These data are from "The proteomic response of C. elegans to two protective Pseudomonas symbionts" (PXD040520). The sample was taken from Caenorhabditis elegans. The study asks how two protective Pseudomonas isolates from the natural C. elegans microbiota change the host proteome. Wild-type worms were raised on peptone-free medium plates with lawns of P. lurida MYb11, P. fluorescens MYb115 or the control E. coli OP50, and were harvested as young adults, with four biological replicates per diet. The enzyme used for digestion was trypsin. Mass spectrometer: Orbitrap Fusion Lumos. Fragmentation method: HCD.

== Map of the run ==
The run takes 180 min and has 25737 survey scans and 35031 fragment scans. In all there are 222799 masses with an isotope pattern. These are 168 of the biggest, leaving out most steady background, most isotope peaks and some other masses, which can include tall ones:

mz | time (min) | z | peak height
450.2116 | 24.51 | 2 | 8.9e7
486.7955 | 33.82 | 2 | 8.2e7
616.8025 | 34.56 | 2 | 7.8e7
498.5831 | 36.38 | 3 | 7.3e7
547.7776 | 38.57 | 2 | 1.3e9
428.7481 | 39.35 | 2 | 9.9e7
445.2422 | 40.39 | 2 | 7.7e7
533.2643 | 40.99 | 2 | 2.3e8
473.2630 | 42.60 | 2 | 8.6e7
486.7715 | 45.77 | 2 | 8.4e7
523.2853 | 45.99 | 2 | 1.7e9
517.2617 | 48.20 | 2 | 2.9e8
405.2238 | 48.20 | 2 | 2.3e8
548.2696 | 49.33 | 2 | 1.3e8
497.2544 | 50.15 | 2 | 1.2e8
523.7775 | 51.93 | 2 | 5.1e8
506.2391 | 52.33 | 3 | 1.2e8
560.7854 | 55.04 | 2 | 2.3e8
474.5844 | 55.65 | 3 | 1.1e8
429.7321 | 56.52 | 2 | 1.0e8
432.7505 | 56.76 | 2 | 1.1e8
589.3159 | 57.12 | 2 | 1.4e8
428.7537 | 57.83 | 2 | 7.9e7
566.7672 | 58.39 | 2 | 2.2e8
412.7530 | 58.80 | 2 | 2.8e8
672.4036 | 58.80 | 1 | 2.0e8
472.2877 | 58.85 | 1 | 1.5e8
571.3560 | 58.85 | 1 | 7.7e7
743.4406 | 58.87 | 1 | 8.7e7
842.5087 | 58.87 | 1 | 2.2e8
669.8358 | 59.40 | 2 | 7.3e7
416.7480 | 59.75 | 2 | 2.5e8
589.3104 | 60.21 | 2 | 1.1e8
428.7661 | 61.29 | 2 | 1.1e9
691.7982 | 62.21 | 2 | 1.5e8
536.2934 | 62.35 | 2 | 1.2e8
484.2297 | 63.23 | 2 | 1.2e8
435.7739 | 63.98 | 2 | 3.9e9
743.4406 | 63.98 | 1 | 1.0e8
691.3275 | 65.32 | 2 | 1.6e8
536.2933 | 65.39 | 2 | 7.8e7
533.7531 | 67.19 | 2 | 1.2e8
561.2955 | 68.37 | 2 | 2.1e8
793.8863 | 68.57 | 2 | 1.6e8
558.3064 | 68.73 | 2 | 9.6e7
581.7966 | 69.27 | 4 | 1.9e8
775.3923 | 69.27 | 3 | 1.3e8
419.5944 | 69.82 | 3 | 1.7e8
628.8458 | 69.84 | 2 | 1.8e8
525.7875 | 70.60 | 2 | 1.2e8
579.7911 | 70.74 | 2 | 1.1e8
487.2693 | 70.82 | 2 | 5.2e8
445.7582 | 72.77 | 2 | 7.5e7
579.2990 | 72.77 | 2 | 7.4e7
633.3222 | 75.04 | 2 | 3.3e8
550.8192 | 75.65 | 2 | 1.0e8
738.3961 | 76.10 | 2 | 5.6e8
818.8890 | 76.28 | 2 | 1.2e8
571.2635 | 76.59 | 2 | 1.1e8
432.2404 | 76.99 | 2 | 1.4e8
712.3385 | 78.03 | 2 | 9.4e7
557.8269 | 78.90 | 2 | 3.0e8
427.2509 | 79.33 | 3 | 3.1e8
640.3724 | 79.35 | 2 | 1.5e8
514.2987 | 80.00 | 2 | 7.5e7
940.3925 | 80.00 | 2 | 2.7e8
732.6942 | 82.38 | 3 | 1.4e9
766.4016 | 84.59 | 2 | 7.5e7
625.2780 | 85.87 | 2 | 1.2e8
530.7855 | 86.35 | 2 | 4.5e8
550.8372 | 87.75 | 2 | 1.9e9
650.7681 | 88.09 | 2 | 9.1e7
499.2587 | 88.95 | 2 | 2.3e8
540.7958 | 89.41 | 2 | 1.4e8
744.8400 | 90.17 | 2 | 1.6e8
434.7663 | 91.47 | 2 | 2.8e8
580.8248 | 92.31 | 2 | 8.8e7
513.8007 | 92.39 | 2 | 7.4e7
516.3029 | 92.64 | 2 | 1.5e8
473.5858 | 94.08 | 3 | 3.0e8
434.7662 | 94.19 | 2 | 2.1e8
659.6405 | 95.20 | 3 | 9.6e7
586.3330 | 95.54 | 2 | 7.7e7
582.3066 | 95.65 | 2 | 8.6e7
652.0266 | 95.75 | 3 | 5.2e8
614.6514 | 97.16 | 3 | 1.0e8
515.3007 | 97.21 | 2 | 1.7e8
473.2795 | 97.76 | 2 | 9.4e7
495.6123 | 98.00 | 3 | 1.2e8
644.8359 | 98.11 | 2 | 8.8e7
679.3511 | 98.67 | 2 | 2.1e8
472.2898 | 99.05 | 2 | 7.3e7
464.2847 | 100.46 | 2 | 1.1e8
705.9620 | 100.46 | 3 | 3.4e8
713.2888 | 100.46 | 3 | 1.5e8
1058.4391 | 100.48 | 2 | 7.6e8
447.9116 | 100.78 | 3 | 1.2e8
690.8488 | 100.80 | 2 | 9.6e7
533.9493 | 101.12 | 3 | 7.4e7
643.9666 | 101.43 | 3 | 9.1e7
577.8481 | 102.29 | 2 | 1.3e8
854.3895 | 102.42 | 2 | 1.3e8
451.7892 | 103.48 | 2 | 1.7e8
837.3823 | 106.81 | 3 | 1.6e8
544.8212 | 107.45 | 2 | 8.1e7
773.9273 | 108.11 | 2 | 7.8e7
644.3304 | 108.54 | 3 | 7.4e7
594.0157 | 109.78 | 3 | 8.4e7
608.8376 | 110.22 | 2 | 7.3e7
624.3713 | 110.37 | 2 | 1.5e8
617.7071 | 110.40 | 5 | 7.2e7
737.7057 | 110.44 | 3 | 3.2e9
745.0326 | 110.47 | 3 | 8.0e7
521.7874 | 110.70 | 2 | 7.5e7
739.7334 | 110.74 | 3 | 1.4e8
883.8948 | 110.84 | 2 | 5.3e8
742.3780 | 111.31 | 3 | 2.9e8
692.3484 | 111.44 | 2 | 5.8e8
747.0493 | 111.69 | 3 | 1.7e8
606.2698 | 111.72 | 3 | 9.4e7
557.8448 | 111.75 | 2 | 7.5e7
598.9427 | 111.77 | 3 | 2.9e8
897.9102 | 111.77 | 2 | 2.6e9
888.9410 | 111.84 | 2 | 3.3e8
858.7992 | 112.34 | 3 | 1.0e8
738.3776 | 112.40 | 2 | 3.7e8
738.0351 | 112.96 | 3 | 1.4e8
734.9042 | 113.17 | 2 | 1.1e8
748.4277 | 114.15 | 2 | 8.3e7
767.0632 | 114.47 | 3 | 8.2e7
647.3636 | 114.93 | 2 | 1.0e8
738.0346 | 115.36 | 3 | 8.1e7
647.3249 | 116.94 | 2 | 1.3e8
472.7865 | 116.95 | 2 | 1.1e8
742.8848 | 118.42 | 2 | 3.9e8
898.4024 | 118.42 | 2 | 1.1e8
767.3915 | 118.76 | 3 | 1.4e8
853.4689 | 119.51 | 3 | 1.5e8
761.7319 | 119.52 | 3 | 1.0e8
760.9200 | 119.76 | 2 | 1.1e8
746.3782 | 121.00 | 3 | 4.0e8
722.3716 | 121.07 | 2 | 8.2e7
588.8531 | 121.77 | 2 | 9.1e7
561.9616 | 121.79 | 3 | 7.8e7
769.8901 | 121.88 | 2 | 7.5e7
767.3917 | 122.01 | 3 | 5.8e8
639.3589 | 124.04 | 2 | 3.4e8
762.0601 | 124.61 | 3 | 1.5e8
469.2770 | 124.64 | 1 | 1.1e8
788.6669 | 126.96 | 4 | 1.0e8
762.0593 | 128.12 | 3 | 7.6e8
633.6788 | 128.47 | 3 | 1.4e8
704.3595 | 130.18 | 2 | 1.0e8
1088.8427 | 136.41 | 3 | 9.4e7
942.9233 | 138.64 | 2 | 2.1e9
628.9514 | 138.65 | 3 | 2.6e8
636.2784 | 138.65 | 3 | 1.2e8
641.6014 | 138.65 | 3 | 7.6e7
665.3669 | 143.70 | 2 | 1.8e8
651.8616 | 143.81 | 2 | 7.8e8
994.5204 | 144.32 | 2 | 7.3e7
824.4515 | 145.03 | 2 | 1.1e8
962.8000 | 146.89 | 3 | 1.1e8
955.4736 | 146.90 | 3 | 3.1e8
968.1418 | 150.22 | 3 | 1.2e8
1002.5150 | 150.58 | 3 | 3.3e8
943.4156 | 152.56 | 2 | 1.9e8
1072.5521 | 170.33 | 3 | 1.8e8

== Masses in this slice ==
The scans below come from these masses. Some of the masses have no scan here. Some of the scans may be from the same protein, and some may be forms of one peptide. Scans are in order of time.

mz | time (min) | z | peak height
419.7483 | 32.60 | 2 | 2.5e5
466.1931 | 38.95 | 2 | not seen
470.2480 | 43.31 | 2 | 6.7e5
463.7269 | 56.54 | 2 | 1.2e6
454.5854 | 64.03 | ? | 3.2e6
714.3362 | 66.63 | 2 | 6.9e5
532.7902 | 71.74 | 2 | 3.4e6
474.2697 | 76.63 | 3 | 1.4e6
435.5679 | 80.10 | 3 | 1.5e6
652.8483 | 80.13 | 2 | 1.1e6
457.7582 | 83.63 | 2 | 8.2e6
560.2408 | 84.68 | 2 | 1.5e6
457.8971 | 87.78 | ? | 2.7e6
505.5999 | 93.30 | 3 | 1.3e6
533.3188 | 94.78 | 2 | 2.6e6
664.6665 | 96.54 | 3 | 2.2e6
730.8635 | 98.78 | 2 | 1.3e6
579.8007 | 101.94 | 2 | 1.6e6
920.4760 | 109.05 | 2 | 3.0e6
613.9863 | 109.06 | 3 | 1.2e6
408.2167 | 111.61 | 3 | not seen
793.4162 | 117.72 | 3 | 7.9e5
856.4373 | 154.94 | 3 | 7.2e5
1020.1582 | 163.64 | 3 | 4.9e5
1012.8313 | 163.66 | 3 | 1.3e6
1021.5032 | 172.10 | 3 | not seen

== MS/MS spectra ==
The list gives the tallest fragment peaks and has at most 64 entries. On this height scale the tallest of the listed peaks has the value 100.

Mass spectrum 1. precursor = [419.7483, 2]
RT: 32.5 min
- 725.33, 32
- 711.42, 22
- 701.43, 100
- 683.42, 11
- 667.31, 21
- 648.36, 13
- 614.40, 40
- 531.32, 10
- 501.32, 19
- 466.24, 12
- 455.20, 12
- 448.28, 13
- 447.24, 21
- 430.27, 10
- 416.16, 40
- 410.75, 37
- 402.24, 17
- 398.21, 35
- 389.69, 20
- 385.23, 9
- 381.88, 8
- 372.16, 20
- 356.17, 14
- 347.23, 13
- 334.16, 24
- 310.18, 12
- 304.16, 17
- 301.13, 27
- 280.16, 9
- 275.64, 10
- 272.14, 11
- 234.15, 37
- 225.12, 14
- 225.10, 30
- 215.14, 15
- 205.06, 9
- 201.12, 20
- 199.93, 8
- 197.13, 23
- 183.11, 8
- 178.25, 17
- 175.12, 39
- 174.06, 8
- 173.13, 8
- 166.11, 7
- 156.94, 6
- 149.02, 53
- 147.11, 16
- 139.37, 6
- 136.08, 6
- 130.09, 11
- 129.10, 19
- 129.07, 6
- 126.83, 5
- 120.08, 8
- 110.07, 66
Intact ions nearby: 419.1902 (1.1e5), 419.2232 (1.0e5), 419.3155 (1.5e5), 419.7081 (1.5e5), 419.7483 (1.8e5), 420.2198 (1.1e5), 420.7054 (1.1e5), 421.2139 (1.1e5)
Match: HSLVLNR
ID confidence: 95%
Source protein: Twitchin (unc-22, Q23551)
Labelled peaks:
* 110.07 = imm. H
* 175.12 = y1
* 225.10 = b2
* 272.14 = y2-NH3
* 410.75 = precursor-H2O^2
* 501.32 = y4
* 614.40 = y5
* 683.42 = y6-H2O
* 701.43 = y6

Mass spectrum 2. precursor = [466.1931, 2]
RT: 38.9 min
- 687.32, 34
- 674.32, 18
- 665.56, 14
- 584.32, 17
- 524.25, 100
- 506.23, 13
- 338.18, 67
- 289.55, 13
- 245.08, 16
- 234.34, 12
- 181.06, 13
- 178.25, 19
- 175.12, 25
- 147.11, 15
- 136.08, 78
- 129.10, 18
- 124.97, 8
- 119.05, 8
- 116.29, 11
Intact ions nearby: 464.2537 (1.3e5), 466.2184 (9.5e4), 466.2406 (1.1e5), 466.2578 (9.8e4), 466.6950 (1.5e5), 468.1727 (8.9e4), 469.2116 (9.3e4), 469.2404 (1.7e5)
Match: EDYGEYR
ID confidence: 98%
Source protein: Twitchin (unc-22, Q23551)
Labelled peaks:
* 136.08 = imm. Y
* 175.12 = y1
* 245.08 = b2
* 338.18 = y2
* 524.25 = y4
* 687.32 = y5

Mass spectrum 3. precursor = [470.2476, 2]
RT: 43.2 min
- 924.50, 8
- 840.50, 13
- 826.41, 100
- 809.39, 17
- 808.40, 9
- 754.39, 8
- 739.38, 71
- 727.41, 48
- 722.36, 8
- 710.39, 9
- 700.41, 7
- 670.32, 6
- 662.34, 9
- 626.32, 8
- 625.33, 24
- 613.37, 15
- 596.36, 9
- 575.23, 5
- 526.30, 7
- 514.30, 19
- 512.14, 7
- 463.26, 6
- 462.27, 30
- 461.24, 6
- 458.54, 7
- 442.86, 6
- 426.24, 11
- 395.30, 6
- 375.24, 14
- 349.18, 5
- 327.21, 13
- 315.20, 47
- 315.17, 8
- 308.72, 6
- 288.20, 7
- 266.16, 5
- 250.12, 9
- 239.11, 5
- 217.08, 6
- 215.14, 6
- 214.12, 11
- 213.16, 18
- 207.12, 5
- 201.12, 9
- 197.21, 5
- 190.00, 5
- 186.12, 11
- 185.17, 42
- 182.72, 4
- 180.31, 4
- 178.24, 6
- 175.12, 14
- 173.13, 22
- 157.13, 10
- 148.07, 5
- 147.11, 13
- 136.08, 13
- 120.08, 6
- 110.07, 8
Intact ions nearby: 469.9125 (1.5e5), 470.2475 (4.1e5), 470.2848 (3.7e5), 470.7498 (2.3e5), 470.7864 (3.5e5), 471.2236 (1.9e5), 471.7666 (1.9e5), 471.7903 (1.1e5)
Match: ISNYSSLR
ID confidence: 99%
Source protein: Twitchin (unc-22, Q23551)
Labelled peaks:
* 136.08 = imm. Y
* 173.13 = a2
* 175.12 = y1
* 201.12 = b2
* 288.20 = y2
* 315.17 = b3
* 375.24 = y3
* 462.27 = y4
* 625.33 = y5
* 739.38 = y6
* 808.40 = y7-H2O
* 826.41 = y7
Likely co-fragmented peptide: VLNVAQPAK, charge 2, m/z 470.28; its peaks: y1 147.11, b2 213.16, y3 315.20, b3 327.21, y5 514.30, y6 613.37, y7 727.41, y8 840.50

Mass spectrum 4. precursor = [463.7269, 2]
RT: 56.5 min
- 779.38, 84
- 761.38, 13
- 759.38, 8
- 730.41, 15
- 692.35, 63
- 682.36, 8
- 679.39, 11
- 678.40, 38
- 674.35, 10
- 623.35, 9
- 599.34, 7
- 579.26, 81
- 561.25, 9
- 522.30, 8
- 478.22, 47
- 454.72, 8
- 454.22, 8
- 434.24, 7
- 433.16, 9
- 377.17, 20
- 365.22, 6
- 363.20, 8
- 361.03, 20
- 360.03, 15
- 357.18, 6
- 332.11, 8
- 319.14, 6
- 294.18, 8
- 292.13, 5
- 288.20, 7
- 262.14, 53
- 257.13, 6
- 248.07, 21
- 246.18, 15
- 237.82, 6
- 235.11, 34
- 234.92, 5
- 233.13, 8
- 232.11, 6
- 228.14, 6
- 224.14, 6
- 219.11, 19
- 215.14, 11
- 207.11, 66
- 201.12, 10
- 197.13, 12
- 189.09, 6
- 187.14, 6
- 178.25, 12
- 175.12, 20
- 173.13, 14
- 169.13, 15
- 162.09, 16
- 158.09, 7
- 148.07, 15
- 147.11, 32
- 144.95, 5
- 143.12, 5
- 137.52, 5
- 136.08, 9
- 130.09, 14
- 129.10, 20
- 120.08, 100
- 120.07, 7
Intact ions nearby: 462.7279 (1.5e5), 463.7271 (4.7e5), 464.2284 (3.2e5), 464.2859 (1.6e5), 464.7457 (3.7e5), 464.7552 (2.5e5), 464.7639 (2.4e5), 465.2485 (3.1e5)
Match: FSITTDDK
ID confidence: 99%
Source protein: Twitchin (unc-22, Q23551)
Labelled peaks:
* 120.08 = imm. F
* 129.10 = y1-H2O
* 130.09 = y1-NH3
* 147.11 = y1
* 173.13 = int. SI-CO
* 187.14 = int. IT-CO
* 197.13 = int. IT-H2O
* 201.12 = int. SI
* 207.11 = a2
* 215.14 = int. IT
* 235.11 = b2
* 262.14 = y2
* 332.11 = int. TDD
* 377.17 = y3
* 433.16 = int. TTDD
* 454.72 = precursor-H2O^2
* 478.22 = y4
* 561.25 = y5-H2O
* 579.26 = y5
* 692.35 = y6
* 761.38 = y7-H2O
* 779.38 = y7

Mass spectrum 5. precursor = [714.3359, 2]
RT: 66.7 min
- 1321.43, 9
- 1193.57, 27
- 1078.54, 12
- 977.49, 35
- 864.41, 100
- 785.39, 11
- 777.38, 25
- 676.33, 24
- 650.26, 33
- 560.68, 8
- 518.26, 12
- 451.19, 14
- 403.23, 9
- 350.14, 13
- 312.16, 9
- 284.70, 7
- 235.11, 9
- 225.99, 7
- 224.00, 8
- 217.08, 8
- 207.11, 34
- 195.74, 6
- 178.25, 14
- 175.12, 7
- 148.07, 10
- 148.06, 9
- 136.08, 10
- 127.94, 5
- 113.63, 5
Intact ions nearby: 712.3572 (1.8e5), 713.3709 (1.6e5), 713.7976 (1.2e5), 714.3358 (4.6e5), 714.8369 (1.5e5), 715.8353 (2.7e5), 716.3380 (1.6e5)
Match: AYDTLSTGTDVER
ID confidence: 99%
Source protein: Twitchin (unc-22, Q23551)
Labelled peaks:
* 136.08 = imm. Y
* 175.12 = y1
* 207.11 = a2
* 235.11 = b2
* 350.14 = b3
* 403.23 = y3
* 451.19 = b4
* 518.26 = y4
* 676.33 = y6
* 777.38 = y7
* 864.41 = y8
* 977.49 = y9
* 1078.54 = y10
* 1193.57 = y11

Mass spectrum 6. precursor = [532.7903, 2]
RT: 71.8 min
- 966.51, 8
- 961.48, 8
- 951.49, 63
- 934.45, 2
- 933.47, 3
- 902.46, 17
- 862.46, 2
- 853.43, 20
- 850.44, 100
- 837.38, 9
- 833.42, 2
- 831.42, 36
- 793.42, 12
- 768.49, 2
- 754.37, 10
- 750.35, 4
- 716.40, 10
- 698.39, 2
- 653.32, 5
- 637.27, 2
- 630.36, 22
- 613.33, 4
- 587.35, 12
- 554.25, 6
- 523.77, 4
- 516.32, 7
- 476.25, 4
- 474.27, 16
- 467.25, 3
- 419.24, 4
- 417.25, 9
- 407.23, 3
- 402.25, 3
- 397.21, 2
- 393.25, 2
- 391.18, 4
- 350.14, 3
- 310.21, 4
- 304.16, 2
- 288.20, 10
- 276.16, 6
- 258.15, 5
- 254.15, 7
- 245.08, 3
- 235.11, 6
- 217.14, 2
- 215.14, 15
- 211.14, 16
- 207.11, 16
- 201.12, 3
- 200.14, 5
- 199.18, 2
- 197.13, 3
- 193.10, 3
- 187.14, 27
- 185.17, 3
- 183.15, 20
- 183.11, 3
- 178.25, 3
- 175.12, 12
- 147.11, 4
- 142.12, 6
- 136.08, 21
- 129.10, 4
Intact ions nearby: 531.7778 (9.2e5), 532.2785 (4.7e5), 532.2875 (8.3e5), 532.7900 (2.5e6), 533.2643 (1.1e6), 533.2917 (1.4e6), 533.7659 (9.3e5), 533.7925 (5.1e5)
Match: ITGYNVEIR
ID confidence: 99%
Source protein: Twitchin (unc-22, Q23551)
Labelled peaks:
* 136.08 = imm. Y
* 175.12 = y1
* 187.14 = a2
* 197.13 = b2-H2O
* 215.14 = b2
* 254.15 = b3-H2O
* 288.20 = y2
* 397.21 = y6^2
* 417.25 = y3
* 467.25 = y8-H2O^2
* 476.25 = y8^2
* 516.32 = y4
* 613.33 = y5-NH3
* 630.36 = y5
* 793.42 = y6
* 833.42 = y7-NH3
* 850.44 = y7
* 933.47 = y8-H2O
* 951.49 = y8

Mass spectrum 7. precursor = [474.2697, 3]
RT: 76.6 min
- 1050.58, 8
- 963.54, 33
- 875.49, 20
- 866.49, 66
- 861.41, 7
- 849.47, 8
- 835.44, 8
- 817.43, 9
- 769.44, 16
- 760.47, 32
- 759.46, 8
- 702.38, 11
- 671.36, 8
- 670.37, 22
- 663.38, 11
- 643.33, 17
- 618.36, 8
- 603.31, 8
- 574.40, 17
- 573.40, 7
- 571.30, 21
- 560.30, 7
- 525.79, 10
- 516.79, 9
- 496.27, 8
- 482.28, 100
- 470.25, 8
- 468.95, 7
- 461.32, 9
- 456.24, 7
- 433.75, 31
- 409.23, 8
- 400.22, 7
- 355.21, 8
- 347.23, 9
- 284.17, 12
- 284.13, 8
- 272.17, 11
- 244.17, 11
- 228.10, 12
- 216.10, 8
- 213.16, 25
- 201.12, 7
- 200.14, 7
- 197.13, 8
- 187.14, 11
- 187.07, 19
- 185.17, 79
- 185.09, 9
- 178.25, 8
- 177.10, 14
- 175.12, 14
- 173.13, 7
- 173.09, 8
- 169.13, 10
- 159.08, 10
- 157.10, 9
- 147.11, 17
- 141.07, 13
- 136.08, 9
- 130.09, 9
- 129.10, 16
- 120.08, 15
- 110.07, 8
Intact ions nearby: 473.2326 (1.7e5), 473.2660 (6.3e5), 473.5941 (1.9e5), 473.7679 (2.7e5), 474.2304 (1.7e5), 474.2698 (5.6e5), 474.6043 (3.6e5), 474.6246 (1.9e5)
Match: VIASSPPVVTWHK
ID confidence: 99%
Source protein: Twitchin (unc-22, Q23551)
Labelled peaks:
* 110.07 = imm. H
* 129.10 = y1-H2O
* 130.09 = y1-NH3
* 141.07 = int. AS-H2O
* 147.11 = y1
* 157.10 = int. SP-CO
* 159.08 = int. AS
* 169.13 = int. PV-CO
* 173.13 = int. VT-CO
* 185.09 = int. SP
* 185.17 = a2
* 197.13 = int. PV
* 201.12 = int. VT
* 213.16 = b2
* 284.17 = y2
* 433.75 = y7^2
* 470.25 = y3
* 482.28 = y8^2
* 516.79 = y9-H2O^2
* 525.79 = y9^2
* 560.30 = y10-H2O^2
* 571.30 = y4
* 670.37 = y5
* 769.44 = y6
* 866.49 = y7
* 963.54 = y8
* 1050.58 = y9

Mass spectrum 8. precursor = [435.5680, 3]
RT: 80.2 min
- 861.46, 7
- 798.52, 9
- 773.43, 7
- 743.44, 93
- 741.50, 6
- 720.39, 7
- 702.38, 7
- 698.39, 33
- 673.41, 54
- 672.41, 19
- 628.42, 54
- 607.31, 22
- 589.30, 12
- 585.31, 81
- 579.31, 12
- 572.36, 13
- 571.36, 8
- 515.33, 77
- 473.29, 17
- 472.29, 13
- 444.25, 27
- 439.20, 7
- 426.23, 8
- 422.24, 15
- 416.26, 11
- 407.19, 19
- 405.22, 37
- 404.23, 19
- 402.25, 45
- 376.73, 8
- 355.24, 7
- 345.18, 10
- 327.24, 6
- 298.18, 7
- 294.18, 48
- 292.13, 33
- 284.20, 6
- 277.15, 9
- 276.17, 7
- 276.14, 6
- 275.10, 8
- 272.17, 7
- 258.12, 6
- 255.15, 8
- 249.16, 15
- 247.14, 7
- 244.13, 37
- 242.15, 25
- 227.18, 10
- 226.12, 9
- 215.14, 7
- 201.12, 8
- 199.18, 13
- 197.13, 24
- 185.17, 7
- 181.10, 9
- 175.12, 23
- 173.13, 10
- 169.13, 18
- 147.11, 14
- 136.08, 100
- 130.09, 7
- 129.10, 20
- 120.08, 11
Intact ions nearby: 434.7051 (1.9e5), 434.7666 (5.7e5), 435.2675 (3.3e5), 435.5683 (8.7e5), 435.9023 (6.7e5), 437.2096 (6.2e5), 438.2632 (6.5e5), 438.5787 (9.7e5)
Match: KDTVYLYQFK
ID confidence: 99%
Source protein: CaDmium Responsive (cdr-4, G5EDZ7)
Labelled peaks:
* 120.08 = imm. F
* 129.10 = y1-H2O
* 130.09 = y1-NH3
* 136.08 = imm. Y
* 147.11 = y1
* 226.12 = b2-H2O
* 244.13 = b2
* 276.17 = y2-H2O
* 277.15 = y2-NH3
* 294.18 = y2
* 345.18 = b3
* 404.23 = y3-H2O
* 405.22 = y3-NH3
* 422.24 = y3
* 426.23 = b4-H2O
* 439.20 = int. YQF
* 444.25 = b4
* 579.31 = a5
* 585.31 = y4
* 589.30 = b5-H2O
* 607.31 = b5
* 698.39 = y5
* 702.38 = b6-H2O
* 861.46 = y6

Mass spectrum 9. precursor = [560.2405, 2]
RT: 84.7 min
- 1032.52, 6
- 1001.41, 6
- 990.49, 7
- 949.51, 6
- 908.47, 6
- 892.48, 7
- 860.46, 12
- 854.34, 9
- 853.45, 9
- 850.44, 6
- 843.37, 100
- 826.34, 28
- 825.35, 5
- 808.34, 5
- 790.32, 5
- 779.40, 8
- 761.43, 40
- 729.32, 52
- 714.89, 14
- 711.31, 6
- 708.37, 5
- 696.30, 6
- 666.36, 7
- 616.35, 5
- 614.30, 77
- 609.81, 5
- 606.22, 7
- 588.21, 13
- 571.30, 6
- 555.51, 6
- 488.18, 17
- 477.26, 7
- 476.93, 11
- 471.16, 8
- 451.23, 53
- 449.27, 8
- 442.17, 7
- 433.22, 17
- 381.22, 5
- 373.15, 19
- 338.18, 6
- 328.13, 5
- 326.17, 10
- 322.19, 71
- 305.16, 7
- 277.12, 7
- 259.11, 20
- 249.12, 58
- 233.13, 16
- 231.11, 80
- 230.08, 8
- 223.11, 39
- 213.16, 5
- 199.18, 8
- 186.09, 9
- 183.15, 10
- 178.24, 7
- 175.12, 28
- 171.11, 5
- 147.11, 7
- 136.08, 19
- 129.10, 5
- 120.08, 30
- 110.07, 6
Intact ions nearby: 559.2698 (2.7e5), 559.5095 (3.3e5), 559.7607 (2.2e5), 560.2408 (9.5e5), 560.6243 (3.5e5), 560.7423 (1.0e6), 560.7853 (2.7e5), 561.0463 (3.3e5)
Match: EFNDYEFR
ID confidence: 99%
Source protein: Twitchin (unc-22, Q23551)
Labelled peaks:
* 120.08 = imm. F
* 136.08 = imm. Y
* 175.12 = y1
* 230.08 = int. ND
* 249.12 = a2
* 259.11 = b2-H2O
* 277.12 = b2
* 305.16 = y2-NH3
* 322.19 = y2
* 373.15 = b3-H2O
* 433.22 = y3-H2O
* 451.23 = y3
* 488.18 = b4-H2O
* 614.30 = y4
* 711.31 = y5-H2O
* 729.32 = y5
* 825.35 = y6-H2O
* 826.34 = y6-NH3
* 843.37 = y6

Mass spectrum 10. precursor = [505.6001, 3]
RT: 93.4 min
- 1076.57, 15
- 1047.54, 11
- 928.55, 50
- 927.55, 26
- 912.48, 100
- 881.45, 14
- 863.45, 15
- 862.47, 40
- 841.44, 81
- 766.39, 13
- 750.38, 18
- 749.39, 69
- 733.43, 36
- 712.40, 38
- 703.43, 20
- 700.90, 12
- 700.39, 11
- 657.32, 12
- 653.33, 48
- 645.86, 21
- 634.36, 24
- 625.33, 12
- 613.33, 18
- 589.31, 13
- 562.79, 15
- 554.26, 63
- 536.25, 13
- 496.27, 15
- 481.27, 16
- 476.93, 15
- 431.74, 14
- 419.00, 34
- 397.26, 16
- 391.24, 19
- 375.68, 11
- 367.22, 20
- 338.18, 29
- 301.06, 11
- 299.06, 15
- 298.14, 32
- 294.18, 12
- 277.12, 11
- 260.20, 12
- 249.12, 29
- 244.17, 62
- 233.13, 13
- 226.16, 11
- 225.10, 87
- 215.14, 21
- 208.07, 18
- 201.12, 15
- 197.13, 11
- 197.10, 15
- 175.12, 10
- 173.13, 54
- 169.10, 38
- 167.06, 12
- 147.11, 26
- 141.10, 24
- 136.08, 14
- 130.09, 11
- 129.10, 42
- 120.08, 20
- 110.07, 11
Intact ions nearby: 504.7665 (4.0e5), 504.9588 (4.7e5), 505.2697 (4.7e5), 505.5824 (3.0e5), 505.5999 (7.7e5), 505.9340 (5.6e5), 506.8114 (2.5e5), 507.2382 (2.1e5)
Match: SHLTDVLDKDFPK
ID confidence: 99%
Source protein: CaDmium Responsive (cdr-4, G5EDZ7)
Labelled peaks:
* 110.07 = imm. H
* 120.08 = imm. F
* 129.10 = y1-H2O
* 130.09 = y1-NH3
* 147.11 = y1
* 197.10 = a2
* 197.13 = int. LT-H2O
* 215.14 = int. LT
* 225.10 = b2
* 226.16 = y2-H2O
* 244.17 = y2
* 338.18 = b3
* 391.24 = y3
* 431.74 = y7^2
* 481.27 = y8^2
* 496.27 = b9-H2O^2
* 536.25 = b5-H2O
* 554.26 = b5
* 562.79 = b10^2
* 589.31 = y10^2
* 625.33 = a6
* 634.36 = y5
* 645.86 = y11^2
* 653.33 = b6
* 749.39 = y6
* 862.47 = y7
* 881.45 = b8
* 1076.57 = y9

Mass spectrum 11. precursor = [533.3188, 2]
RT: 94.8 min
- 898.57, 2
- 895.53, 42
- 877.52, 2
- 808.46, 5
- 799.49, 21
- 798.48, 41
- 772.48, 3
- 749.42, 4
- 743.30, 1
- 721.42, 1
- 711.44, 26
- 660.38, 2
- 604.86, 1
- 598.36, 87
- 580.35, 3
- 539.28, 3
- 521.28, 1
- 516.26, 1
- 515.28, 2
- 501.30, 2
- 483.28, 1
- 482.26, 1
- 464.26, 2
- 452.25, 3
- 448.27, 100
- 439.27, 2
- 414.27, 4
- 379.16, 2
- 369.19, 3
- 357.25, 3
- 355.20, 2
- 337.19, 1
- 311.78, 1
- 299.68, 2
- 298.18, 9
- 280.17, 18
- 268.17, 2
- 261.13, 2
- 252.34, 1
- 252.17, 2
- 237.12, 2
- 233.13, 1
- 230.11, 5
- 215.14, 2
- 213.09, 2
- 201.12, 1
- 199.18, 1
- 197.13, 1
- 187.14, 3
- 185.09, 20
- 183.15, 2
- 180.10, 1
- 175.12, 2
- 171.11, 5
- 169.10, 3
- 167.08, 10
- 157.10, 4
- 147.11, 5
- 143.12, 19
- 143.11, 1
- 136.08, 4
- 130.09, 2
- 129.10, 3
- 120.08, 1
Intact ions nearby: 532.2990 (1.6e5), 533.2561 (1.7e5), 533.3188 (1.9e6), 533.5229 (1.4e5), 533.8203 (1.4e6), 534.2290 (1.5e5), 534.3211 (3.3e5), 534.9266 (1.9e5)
Match: GIPSLPSGPIK
ID confidence: 99%
Source protein: Twitchin (unc-22, Q23551)
Labelled peaks:
* 129.10 = y1-H2O
* 130.09 = y1-NH3
* 143.12 = a2
* 147.11 = y1
* 157.10 = int. PS-CO
* 167.08 = int. PS-H2O
* 171.11 = b2
* 185.09 = int. PS
* 201.12 = int. SL
* 268.17 = b3
* 280.17 = int. IPS-H2O
* 298.18 = int. IPS
* 299.68 = y6^2
* 337.19 = b4-H2O
* 355.20 = b4
* 357.25 = y3
* 414.27 = y4
* 439.27 = y9-H2O^2
* 448.27 = y9^2
* 452.25 = int. PSGPI
* 482.26 = int. PSLPS
* 501.30 = y5
* 539.28 = int. PSLPSG
* 580.35 = y6-H2O
* 598.36 = y6
* 711.44 = y7
* 798.48 = y8
* 877.52 = y9-H2O
* 895.53 = y9

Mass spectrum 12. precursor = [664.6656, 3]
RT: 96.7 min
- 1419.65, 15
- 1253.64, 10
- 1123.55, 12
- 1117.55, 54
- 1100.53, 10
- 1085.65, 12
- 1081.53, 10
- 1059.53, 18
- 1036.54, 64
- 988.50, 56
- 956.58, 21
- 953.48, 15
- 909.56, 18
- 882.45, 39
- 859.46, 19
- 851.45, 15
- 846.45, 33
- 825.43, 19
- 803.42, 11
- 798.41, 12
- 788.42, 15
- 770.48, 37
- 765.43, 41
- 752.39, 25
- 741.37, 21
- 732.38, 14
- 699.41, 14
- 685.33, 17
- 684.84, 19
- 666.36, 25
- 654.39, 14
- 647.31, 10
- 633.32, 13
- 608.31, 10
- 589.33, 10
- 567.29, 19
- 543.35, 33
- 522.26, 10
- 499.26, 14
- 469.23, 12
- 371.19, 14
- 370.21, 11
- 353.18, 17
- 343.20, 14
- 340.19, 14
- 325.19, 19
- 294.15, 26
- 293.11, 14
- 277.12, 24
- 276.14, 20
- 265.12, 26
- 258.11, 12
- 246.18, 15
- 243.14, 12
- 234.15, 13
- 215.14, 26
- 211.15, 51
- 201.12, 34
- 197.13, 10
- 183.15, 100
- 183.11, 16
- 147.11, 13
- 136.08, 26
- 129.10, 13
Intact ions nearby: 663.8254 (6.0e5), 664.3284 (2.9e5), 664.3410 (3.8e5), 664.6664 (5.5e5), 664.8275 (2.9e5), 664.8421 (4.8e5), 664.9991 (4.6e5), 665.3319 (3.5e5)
Match: EVNSERPVTEVYEDVVK
ID confidence: 90%
Source protein: UMP-CMP kinase 1 (C29F7.3, O17622)
Labelled peaks:
* 129.10 = y1-H2O
* 136.08 = imm. Y
* 147.11 = y1
* 201.12 = a2
* 246.18 = y2
* 589.33 = y5
* 752.39 = y6
* 825.43 = y14^2
* 851.45 = y7
* 882.45 = y15^2
* 1123.55 = b10-H2O

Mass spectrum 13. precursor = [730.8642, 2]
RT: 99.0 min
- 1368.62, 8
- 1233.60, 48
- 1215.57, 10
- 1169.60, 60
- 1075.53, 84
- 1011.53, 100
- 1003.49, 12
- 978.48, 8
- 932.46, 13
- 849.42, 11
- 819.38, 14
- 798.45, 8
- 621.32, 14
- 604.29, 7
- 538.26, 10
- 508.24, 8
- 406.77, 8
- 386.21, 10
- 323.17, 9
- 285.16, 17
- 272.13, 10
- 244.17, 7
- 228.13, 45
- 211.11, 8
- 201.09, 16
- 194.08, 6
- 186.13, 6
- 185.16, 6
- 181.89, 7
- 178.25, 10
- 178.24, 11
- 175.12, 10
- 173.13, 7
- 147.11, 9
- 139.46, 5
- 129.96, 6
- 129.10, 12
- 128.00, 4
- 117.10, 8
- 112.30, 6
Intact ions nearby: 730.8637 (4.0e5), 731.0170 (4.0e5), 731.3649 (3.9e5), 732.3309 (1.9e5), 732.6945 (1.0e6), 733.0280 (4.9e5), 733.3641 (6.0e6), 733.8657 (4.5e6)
Match: VQGTPEEVLWM(+15.99)R
ID confidence: 99%
Source protein: Twitchin (unc-22, Q23551)
Labelled peaks:
* 175.12 = y1
* 211.11 = b2-NH3
* 228.13 = b2
* 285.16 = b3
* 386.21 = b4
* 508.24 = y3
* 538.26 = y8^2
* 604.29 = y4-NH3
* 621.32 = y4
* 849.42 = y6
* 978.48 = y7
* 1011.53 = y8-CH4SO
* 1075.53 = y8
* 1169.60 = y10-CH4SO
* 1215.57 = y10-H2O
* 1233.60 = y10

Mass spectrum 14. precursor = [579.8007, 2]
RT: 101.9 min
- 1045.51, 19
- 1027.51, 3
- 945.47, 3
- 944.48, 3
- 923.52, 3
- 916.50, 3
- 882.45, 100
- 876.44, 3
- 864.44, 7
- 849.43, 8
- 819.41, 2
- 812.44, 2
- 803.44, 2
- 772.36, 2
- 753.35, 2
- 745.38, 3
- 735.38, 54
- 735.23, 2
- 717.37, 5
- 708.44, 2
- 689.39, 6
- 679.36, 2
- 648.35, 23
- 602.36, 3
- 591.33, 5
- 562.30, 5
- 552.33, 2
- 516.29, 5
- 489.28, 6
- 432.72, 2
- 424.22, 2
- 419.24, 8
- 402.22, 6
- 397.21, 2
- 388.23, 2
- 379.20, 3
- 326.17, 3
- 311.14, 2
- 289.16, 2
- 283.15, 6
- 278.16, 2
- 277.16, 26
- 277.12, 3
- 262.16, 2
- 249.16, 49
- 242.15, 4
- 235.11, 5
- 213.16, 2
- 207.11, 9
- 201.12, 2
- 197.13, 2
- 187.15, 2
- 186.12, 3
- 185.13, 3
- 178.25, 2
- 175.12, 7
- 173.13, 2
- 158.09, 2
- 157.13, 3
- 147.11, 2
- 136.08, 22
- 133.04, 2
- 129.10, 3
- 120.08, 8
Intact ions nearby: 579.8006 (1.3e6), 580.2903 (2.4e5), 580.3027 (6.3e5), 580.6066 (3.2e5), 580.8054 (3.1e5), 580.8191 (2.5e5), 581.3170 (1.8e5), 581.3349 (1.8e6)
Match: IYFSGTAPFR
ID confidence: 99%
Source protein: Twitchin (unc-22, Q23551)
Labelled peaks:
* 120.08 = imm. F
* 136.08 = imm. Y
* 158.09 = y1-NH3
* 175.12 = y1
* 207.11 = int. FS-CO
* 235.11 = int. FS
* 249.16 = a2
* 277.16 = b2
* 283.15 = int. YF-CO
* 311.14 = int. YF
* 402.22 = y3-NH3
* 419.24 = y3
* 424.22 = b3
* 432.72 = y8-H2O^2
* 648.35 = y6
* 717.37 = y7-H2O
* 735.38 = y7
* 819.41 = b8-H2O
* 864.44 = y8-H2O
* 882.45 = y8
* 1027.51 = y9-H2O
* 1045.51 = y9

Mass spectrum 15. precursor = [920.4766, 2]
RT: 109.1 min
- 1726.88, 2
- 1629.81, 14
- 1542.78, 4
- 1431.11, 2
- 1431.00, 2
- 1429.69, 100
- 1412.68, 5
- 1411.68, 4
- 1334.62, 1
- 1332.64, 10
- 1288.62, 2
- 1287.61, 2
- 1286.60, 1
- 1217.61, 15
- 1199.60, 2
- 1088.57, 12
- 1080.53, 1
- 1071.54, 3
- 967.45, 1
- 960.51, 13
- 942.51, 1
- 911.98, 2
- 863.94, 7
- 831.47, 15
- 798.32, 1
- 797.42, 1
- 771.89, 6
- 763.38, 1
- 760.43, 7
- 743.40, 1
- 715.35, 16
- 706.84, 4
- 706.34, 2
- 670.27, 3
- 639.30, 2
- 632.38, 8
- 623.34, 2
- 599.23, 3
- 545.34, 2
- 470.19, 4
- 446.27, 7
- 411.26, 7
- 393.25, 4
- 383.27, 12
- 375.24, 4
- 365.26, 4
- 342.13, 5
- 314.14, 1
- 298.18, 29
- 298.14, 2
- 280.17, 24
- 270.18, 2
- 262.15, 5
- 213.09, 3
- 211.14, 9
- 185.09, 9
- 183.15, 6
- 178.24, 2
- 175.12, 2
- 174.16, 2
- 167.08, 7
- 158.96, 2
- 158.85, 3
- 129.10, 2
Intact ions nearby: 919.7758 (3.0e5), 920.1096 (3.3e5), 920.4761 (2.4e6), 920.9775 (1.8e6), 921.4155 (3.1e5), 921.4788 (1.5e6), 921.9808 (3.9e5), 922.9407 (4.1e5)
Match: IPSLPDEQEAQSVALSR
ID confidence: 99%
Source protein: CaDmium Responsive (cdr-4, G5EDZ7)
Labelled peaks:
* 167.08 = int. PS-H2O
* 175.12 = y1
* 183.15 = a2
* 185.09 = int. PS
* 211.14 = b2
* 213.09 = int. PD
* 262.15 = y2
* 270.18 = a3
* 280.17 = b3-H2O
* 298.18 = b3
* 342.13 = int. PDE
* 375.24 = y3
* 383.27 = a4
* 393.25 = b4-H2O
* 411.26 = b4
* 446.27 = y4
* 470.19 = int. PDEQ
* 545.34 = y5
* 599.23 = int. PDEQE
* 623.34 = b6
* 632.38 = y6
* 639.30 = int. PSLPDE
* 670.27 = int. PDEQEA
* 706.34 = y13-H2O^2
* 706.84 = y13-NH3^2
* 715.35 = y13^2
* 743.40 = y7-NH3
* 760.43 = y7
* 763.38 = y14-NH3^2
* 771.89 = y14^2
* 831.47 = y8
* 863.94 = y16^2
* 960.51 = y9
* 1071.54 = y10-NH3
* 1080.53 = b10
* 1088.57 = y10
* 1199.60 = y11-H2O
* 1217.61 = y11
* 1332.64 = y12
* 1411.68 = y13-H2O
* 1412.68 = y13-NH3
* 1429.69 = y13
* 1542.78 = y14
* 1629.81 = y15
* 1726.88 = y16

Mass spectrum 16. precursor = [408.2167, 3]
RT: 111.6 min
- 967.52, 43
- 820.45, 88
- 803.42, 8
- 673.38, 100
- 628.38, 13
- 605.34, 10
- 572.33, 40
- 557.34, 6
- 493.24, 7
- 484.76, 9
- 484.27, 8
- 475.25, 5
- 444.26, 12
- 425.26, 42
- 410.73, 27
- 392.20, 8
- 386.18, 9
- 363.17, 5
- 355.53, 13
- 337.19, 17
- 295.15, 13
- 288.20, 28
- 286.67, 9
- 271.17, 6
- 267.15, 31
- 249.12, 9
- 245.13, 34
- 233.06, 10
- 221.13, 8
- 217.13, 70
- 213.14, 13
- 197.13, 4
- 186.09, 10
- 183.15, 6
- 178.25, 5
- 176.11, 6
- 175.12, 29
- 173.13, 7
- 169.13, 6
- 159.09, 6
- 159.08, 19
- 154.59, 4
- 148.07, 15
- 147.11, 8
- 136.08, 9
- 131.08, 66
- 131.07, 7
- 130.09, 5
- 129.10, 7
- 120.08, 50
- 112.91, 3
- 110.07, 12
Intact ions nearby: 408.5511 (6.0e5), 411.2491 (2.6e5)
Match: SAPFFTFHLR
ID confidence: 99%
Source protein: Twitchin (unc-22, Q23551)
Labelled peaks:
* 110.07 = imm. H
* 120.08 = imm. F
* 131.08 = a2
* 159.08 = b2
* 175.12 = y1
* 213.14 = y3^2
* 217.13 = int. PF-CO
* 221.13 = int. FT-CO
* 245.13 = int. PF
* 249.12 = int. FT
* 267.15 = int. FF-CO
* 271.17 = y2-NH3
* 286.67 = y4^2
* 288.20 = y2
* 295.15 = int. FF
* 337.19 = y5^2
* 355.53 = y8^3
* 386.18 = int. TFH
* 392.20 = int. PFF
* 410.73 = y6^2
* 425.26 = y3
* 484.27 = y7^2
* 484.76 = y7^2+i
* 572.33 = y4
* 673.38 = y5
* 803.42 = y6-NH3
* 820.45 = y6
* 967.52 = y7

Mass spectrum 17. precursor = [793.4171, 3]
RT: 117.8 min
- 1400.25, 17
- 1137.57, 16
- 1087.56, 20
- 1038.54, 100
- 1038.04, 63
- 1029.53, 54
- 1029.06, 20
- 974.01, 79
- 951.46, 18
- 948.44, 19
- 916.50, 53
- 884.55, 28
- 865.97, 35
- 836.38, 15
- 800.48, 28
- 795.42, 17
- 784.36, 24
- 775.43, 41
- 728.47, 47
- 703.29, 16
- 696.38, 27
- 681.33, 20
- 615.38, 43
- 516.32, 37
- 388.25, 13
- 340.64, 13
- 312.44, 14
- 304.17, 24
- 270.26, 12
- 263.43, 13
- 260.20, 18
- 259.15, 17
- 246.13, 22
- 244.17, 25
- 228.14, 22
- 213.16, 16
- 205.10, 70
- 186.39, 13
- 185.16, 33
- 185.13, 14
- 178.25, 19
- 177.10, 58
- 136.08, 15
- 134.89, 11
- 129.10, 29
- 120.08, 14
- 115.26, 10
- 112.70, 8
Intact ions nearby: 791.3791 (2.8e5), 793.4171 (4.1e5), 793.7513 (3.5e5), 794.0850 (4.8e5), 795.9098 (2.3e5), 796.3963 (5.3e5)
Match: GFVQDTFRPTETDGVLVQQLK
ID confidence: 99%
Source protein: fatty acid amide hydrolase (faah-2, Q17447)
Labelled peaks:
* 120.08 = imm. F
* 129.10 = y1-H2O
* 177.10 = a2
* 185.16 = int. VL-CO
* 205.10 = b2
* 213.16 = int. VL
* 228.14 = int. VQ
* 260.20 = y2
* 304.17 = b3
* 388.25 = y3
* 516.32 = y4
* 615.38 = y5
* 681.33 = b12-H2O^2
* 728.47 = y6
* 865.97 = y15^2
* 884.55 = y8
* 916.50 = y16^2
* 951.46 = b8
* 974.01 = y17^2
* 1029.53 = y18-NH3^2
* 1038.04 = y18^2
* 1038.54 = y18^2+i
* 1087.56 = y19^2

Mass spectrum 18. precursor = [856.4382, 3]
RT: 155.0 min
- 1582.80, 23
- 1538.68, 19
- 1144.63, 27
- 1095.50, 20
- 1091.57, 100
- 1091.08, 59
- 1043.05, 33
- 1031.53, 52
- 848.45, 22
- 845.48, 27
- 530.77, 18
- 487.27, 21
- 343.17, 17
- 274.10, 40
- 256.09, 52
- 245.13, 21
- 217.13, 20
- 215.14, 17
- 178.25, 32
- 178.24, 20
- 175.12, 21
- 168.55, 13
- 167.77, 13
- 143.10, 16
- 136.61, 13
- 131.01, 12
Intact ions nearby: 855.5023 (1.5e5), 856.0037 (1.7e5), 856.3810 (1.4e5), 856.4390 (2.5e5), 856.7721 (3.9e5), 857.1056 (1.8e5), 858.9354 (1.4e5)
Match: N(+0.98)GTLPFIELNGEHIADSDLIEIR
ID confidence: 70%
Lower-ranked matches: NGTLPFIELN(+0.98)GEHIADSDLIEIR [15%]
Source protein: CaDmium Responsive (cdr-4, G5EDZ7)
Labelled peaks, assuming the first:
* 175.12 = y1
* 256.09 = b3-H2O
* 274.10 = b3
* 845.48 = y7
* 1031.53 = y9
* 1091.08 = y19^2
* 1091.57 = y19^2+i
* 1144.63 = y10

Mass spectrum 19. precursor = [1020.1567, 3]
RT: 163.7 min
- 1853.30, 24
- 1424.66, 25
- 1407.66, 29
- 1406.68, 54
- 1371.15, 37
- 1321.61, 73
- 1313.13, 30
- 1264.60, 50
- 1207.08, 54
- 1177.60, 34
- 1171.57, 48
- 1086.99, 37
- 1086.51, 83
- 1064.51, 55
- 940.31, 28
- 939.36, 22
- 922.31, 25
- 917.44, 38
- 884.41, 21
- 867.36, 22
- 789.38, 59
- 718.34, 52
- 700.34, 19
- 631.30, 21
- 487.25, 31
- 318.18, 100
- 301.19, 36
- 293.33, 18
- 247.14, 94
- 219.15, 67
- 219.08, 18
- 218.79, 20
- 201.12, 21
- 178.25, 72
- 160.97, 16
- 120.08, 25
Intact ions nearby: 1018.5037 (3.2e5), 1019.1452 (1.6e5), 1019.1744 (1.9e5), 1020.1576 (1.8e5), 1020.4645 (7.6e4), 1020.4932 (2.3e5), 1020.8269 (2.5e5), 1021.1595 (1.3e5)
Match: VFAVNDAGLSDLAELDQTLFQASGSGEGPK plus a sodium ion in place of a proton (+21.982 Da), site not determined
ID confidence: 90%
Source protein: Twitchin (unc-22, Q23551)
Labelled peaks:
* 120.08 = imm. F
* 201.12 = int. LS
* 219.15 = a2
* 247.14 = b2
* 301.19 = y3
* 318.18 = b3
* 487.25 = y5
* 631.30 = y7
* 700.34 = b7-NH3
* 718.34 = y8
* 789.38 = y9
* 917.44 = y10
* 1064.51 = y11
* 1086.51 = y21^2
* 1171.57 = y23^2
* 1177.60 = y12
* 1207.08 = y24^2
* 1264.60 = y25^2
* 1321.61 = y26^2
* 1371.15 = y27^2
* 1406.68 = y14
* 1407.66 = b14-NH3
* 1424.66 = b14

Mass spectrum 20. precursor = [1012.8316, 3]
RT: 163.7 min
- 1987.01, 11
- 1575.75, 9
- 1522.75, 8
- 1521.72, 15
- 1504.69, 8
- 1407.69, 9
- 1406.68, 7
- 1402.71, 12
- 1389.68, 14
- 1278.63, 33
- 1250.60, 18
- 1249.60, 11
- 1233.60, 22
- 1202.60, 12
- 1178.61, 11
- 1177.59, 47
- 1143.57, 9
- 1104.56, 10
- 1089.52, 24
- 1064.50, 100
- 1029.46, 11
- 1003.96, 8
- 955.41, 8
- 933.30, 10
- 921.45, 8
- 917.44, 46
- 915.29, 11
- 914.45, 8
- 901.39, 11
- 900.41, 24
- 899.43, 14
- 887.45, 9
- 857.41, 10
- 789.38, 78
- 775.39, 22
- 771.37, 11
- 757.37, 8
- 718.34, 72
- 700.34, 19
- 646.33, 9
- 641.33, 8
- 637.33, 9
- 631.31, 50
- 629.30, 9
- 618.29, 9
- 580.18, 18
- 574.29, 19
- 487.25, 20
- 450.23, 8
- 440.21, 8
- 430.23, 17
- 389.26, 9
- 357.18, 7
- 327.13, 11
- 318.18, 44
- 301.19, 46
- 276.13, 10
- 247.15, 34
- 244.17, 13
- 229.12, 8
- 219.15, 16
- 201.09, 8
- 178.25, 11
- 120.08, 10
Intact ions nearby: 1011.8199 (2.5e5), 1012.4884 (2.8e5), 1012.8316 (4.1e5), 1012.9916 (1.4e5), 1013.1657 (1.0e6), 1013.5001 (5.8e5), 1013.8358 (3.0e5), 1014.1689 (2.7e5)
Relative to scan 19, this peptide measures about 21.98 Da lighter. Recurring here: scan 19's y5, y7, y8, y9, y10, y11, y12 and y14.
Match: VFAVNDAGLSDLAELDQTLFQASGSGEGPK
ID confidence: 99%
Source protein: Twitchin (unc-22, Q23551)
Labelled peaks:
* 120.08 = imm. F
* 201.09 = int. AE
* 219.15 = a2
* 229.12 = int. DL
* 244.17 = y2
* 247.15 = b2
* 276.13 = int. FQ
* 301.19 = y3
* 318.18 = b3
* 357.18 = int. LDQ
* 430.23 = y4
* 487.25 = y5
* 574.29 = y6
* 631.31 = y7
* 646.33 = b6
* 700.34 = b7-NH3
* 718.34 = y8
* 771.37 = y9-H2O
* 789.38 = y9
* 899.43 = y10-H2O
* 900.41 = y10-NH3
* 917.44 = y10
* 1064.50 = y11
* 1089.52 = b11
* 1177.59 = y12
* 1202.60 = b12
* 1278.63 = y13
* 1389.68 = y14-NH3
* 1406.68 = y14
* 1407.69 = y14+i
* 1504.69 = y15-NH3
* 1521.72 = y15

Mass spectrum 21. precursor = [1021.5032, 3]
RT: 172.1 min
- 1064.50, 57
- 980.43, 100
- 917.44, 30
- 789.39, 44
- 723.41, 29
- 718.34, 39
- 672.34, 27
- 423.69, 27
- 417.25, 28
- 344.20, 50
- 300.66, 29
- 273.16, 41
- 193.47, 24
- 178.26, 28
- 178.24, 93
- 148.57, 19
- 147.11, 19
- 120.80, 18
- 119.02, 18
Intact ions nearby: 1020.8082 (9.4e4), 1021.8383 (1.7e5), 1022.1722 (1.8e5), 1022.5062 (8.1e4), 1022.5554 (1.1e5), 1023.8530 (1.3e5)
Match: (+26.02)-VFAVNDAGLSDLAELDQTLFQASGSGEGPK
ID confidence: 40%
Source protein: Twitchin (unc-22, Q23551), if the peptide is right
Labelled peaks:
* 147.11 = y1
* 273.16 = b2
* 344.20 = b3
* 672.34 = b6
* 718.34 = y8
* 789.39 = y9
* 917.44 = y10
* 1064.50 = y11

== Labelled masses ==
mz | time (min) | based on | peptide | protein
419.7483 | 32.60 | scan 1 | HSLVLNR | unc-22
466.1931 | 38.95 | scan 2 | EDYGEYR | unc-22
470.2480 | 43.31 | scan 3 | ISNYSSLR | unc-22
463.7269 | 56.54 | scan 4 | FSITTDDK | unc-22
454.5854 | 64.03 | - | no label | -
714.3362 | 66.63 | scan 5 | AYDTLSTGTDVER | unc-22
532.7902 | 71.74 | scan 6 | ITGYNVEIR | unc-22
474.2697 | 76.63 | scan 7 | VIASSPPVVTWHK | unc-22
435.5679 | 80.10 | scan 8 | KDTVYLYQFK | cdr-4
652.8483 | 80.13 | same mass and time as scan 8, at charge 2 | KDTVYLYQFK | cdr-4
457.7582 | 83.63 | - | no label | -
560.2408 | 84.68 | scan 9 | EFNDYEFR | unc-22
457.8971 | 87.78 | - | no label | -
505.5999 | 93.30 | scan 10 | SHLTDVLDKDFPK | cdr-4
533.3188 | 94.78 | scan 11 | GIPSLPSGPIK | unc-22
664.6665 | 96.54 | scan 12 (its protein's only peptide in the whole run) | EVNSERPVTEVYEDVVK | C29F7.3 (rests on one peptide)
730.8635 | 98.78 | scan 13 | VQGTPEEVLWM(+15.99)R | unc-22
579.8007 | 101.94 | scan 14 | IYFSGTAPFR | unc-22
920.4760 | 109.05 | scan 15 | IPSLPDEQEAQSVALSR | cdr-4
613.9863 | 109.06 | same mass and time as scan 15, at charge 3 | IPSLPDEQEAQSVALSR | cdr-4
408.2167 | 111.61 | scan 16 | SAPFFTFHLR | unc-22
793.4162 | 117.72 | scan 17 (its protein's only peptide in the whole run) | GFVQDTFRPTETDGVLVQQLK | faah-2 (rests on one peptide)
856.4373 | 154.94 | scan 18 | N(+0.98)GTLPFIELNGEHIADSDLIEIR (site uncertain) | cdr-4
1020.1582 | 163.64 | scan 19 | VFAVNDAGLSDLAELDQTLFQASGSGEGPK plus a sodium ion in place of a proton (+21.982 Da), site not determined | unc-22
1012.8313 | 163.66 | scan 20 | VFAVNDAGLSDLAELDQTLFQASGSGEGPK | unc-22
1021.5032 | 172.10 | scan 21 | (+26.02)-VFAVNDAGLSDLAELDQTLFQASGSGEGPK (only a guess) | unc-22, if the peptide is right

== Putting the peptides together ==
- Scans 1, 2, 3, 4, 5, 6, 7, 9, 11, 13, 14, 16, 19 and 20: 13 peptides of Twitchin (unc-22, Q23551). These scans cover residues 5462-5470, 5497-5504, 5514-5524, 5647-5663, 5895-5924, 6065-6072, 6084-6090, 6557-6564, 6608-6620, 6706-6715, 6815-6827 and 6995-7006 of its 7158 residues. Scan 21 may belong here too.
- Scans 8, 10, 15 and 18: 4 peptides of CaDmium Responsive (cdr-4, G5EDZ7). These scans cover residues 43-52, 90-112, 119-135 and 246-258 of its 277 residues.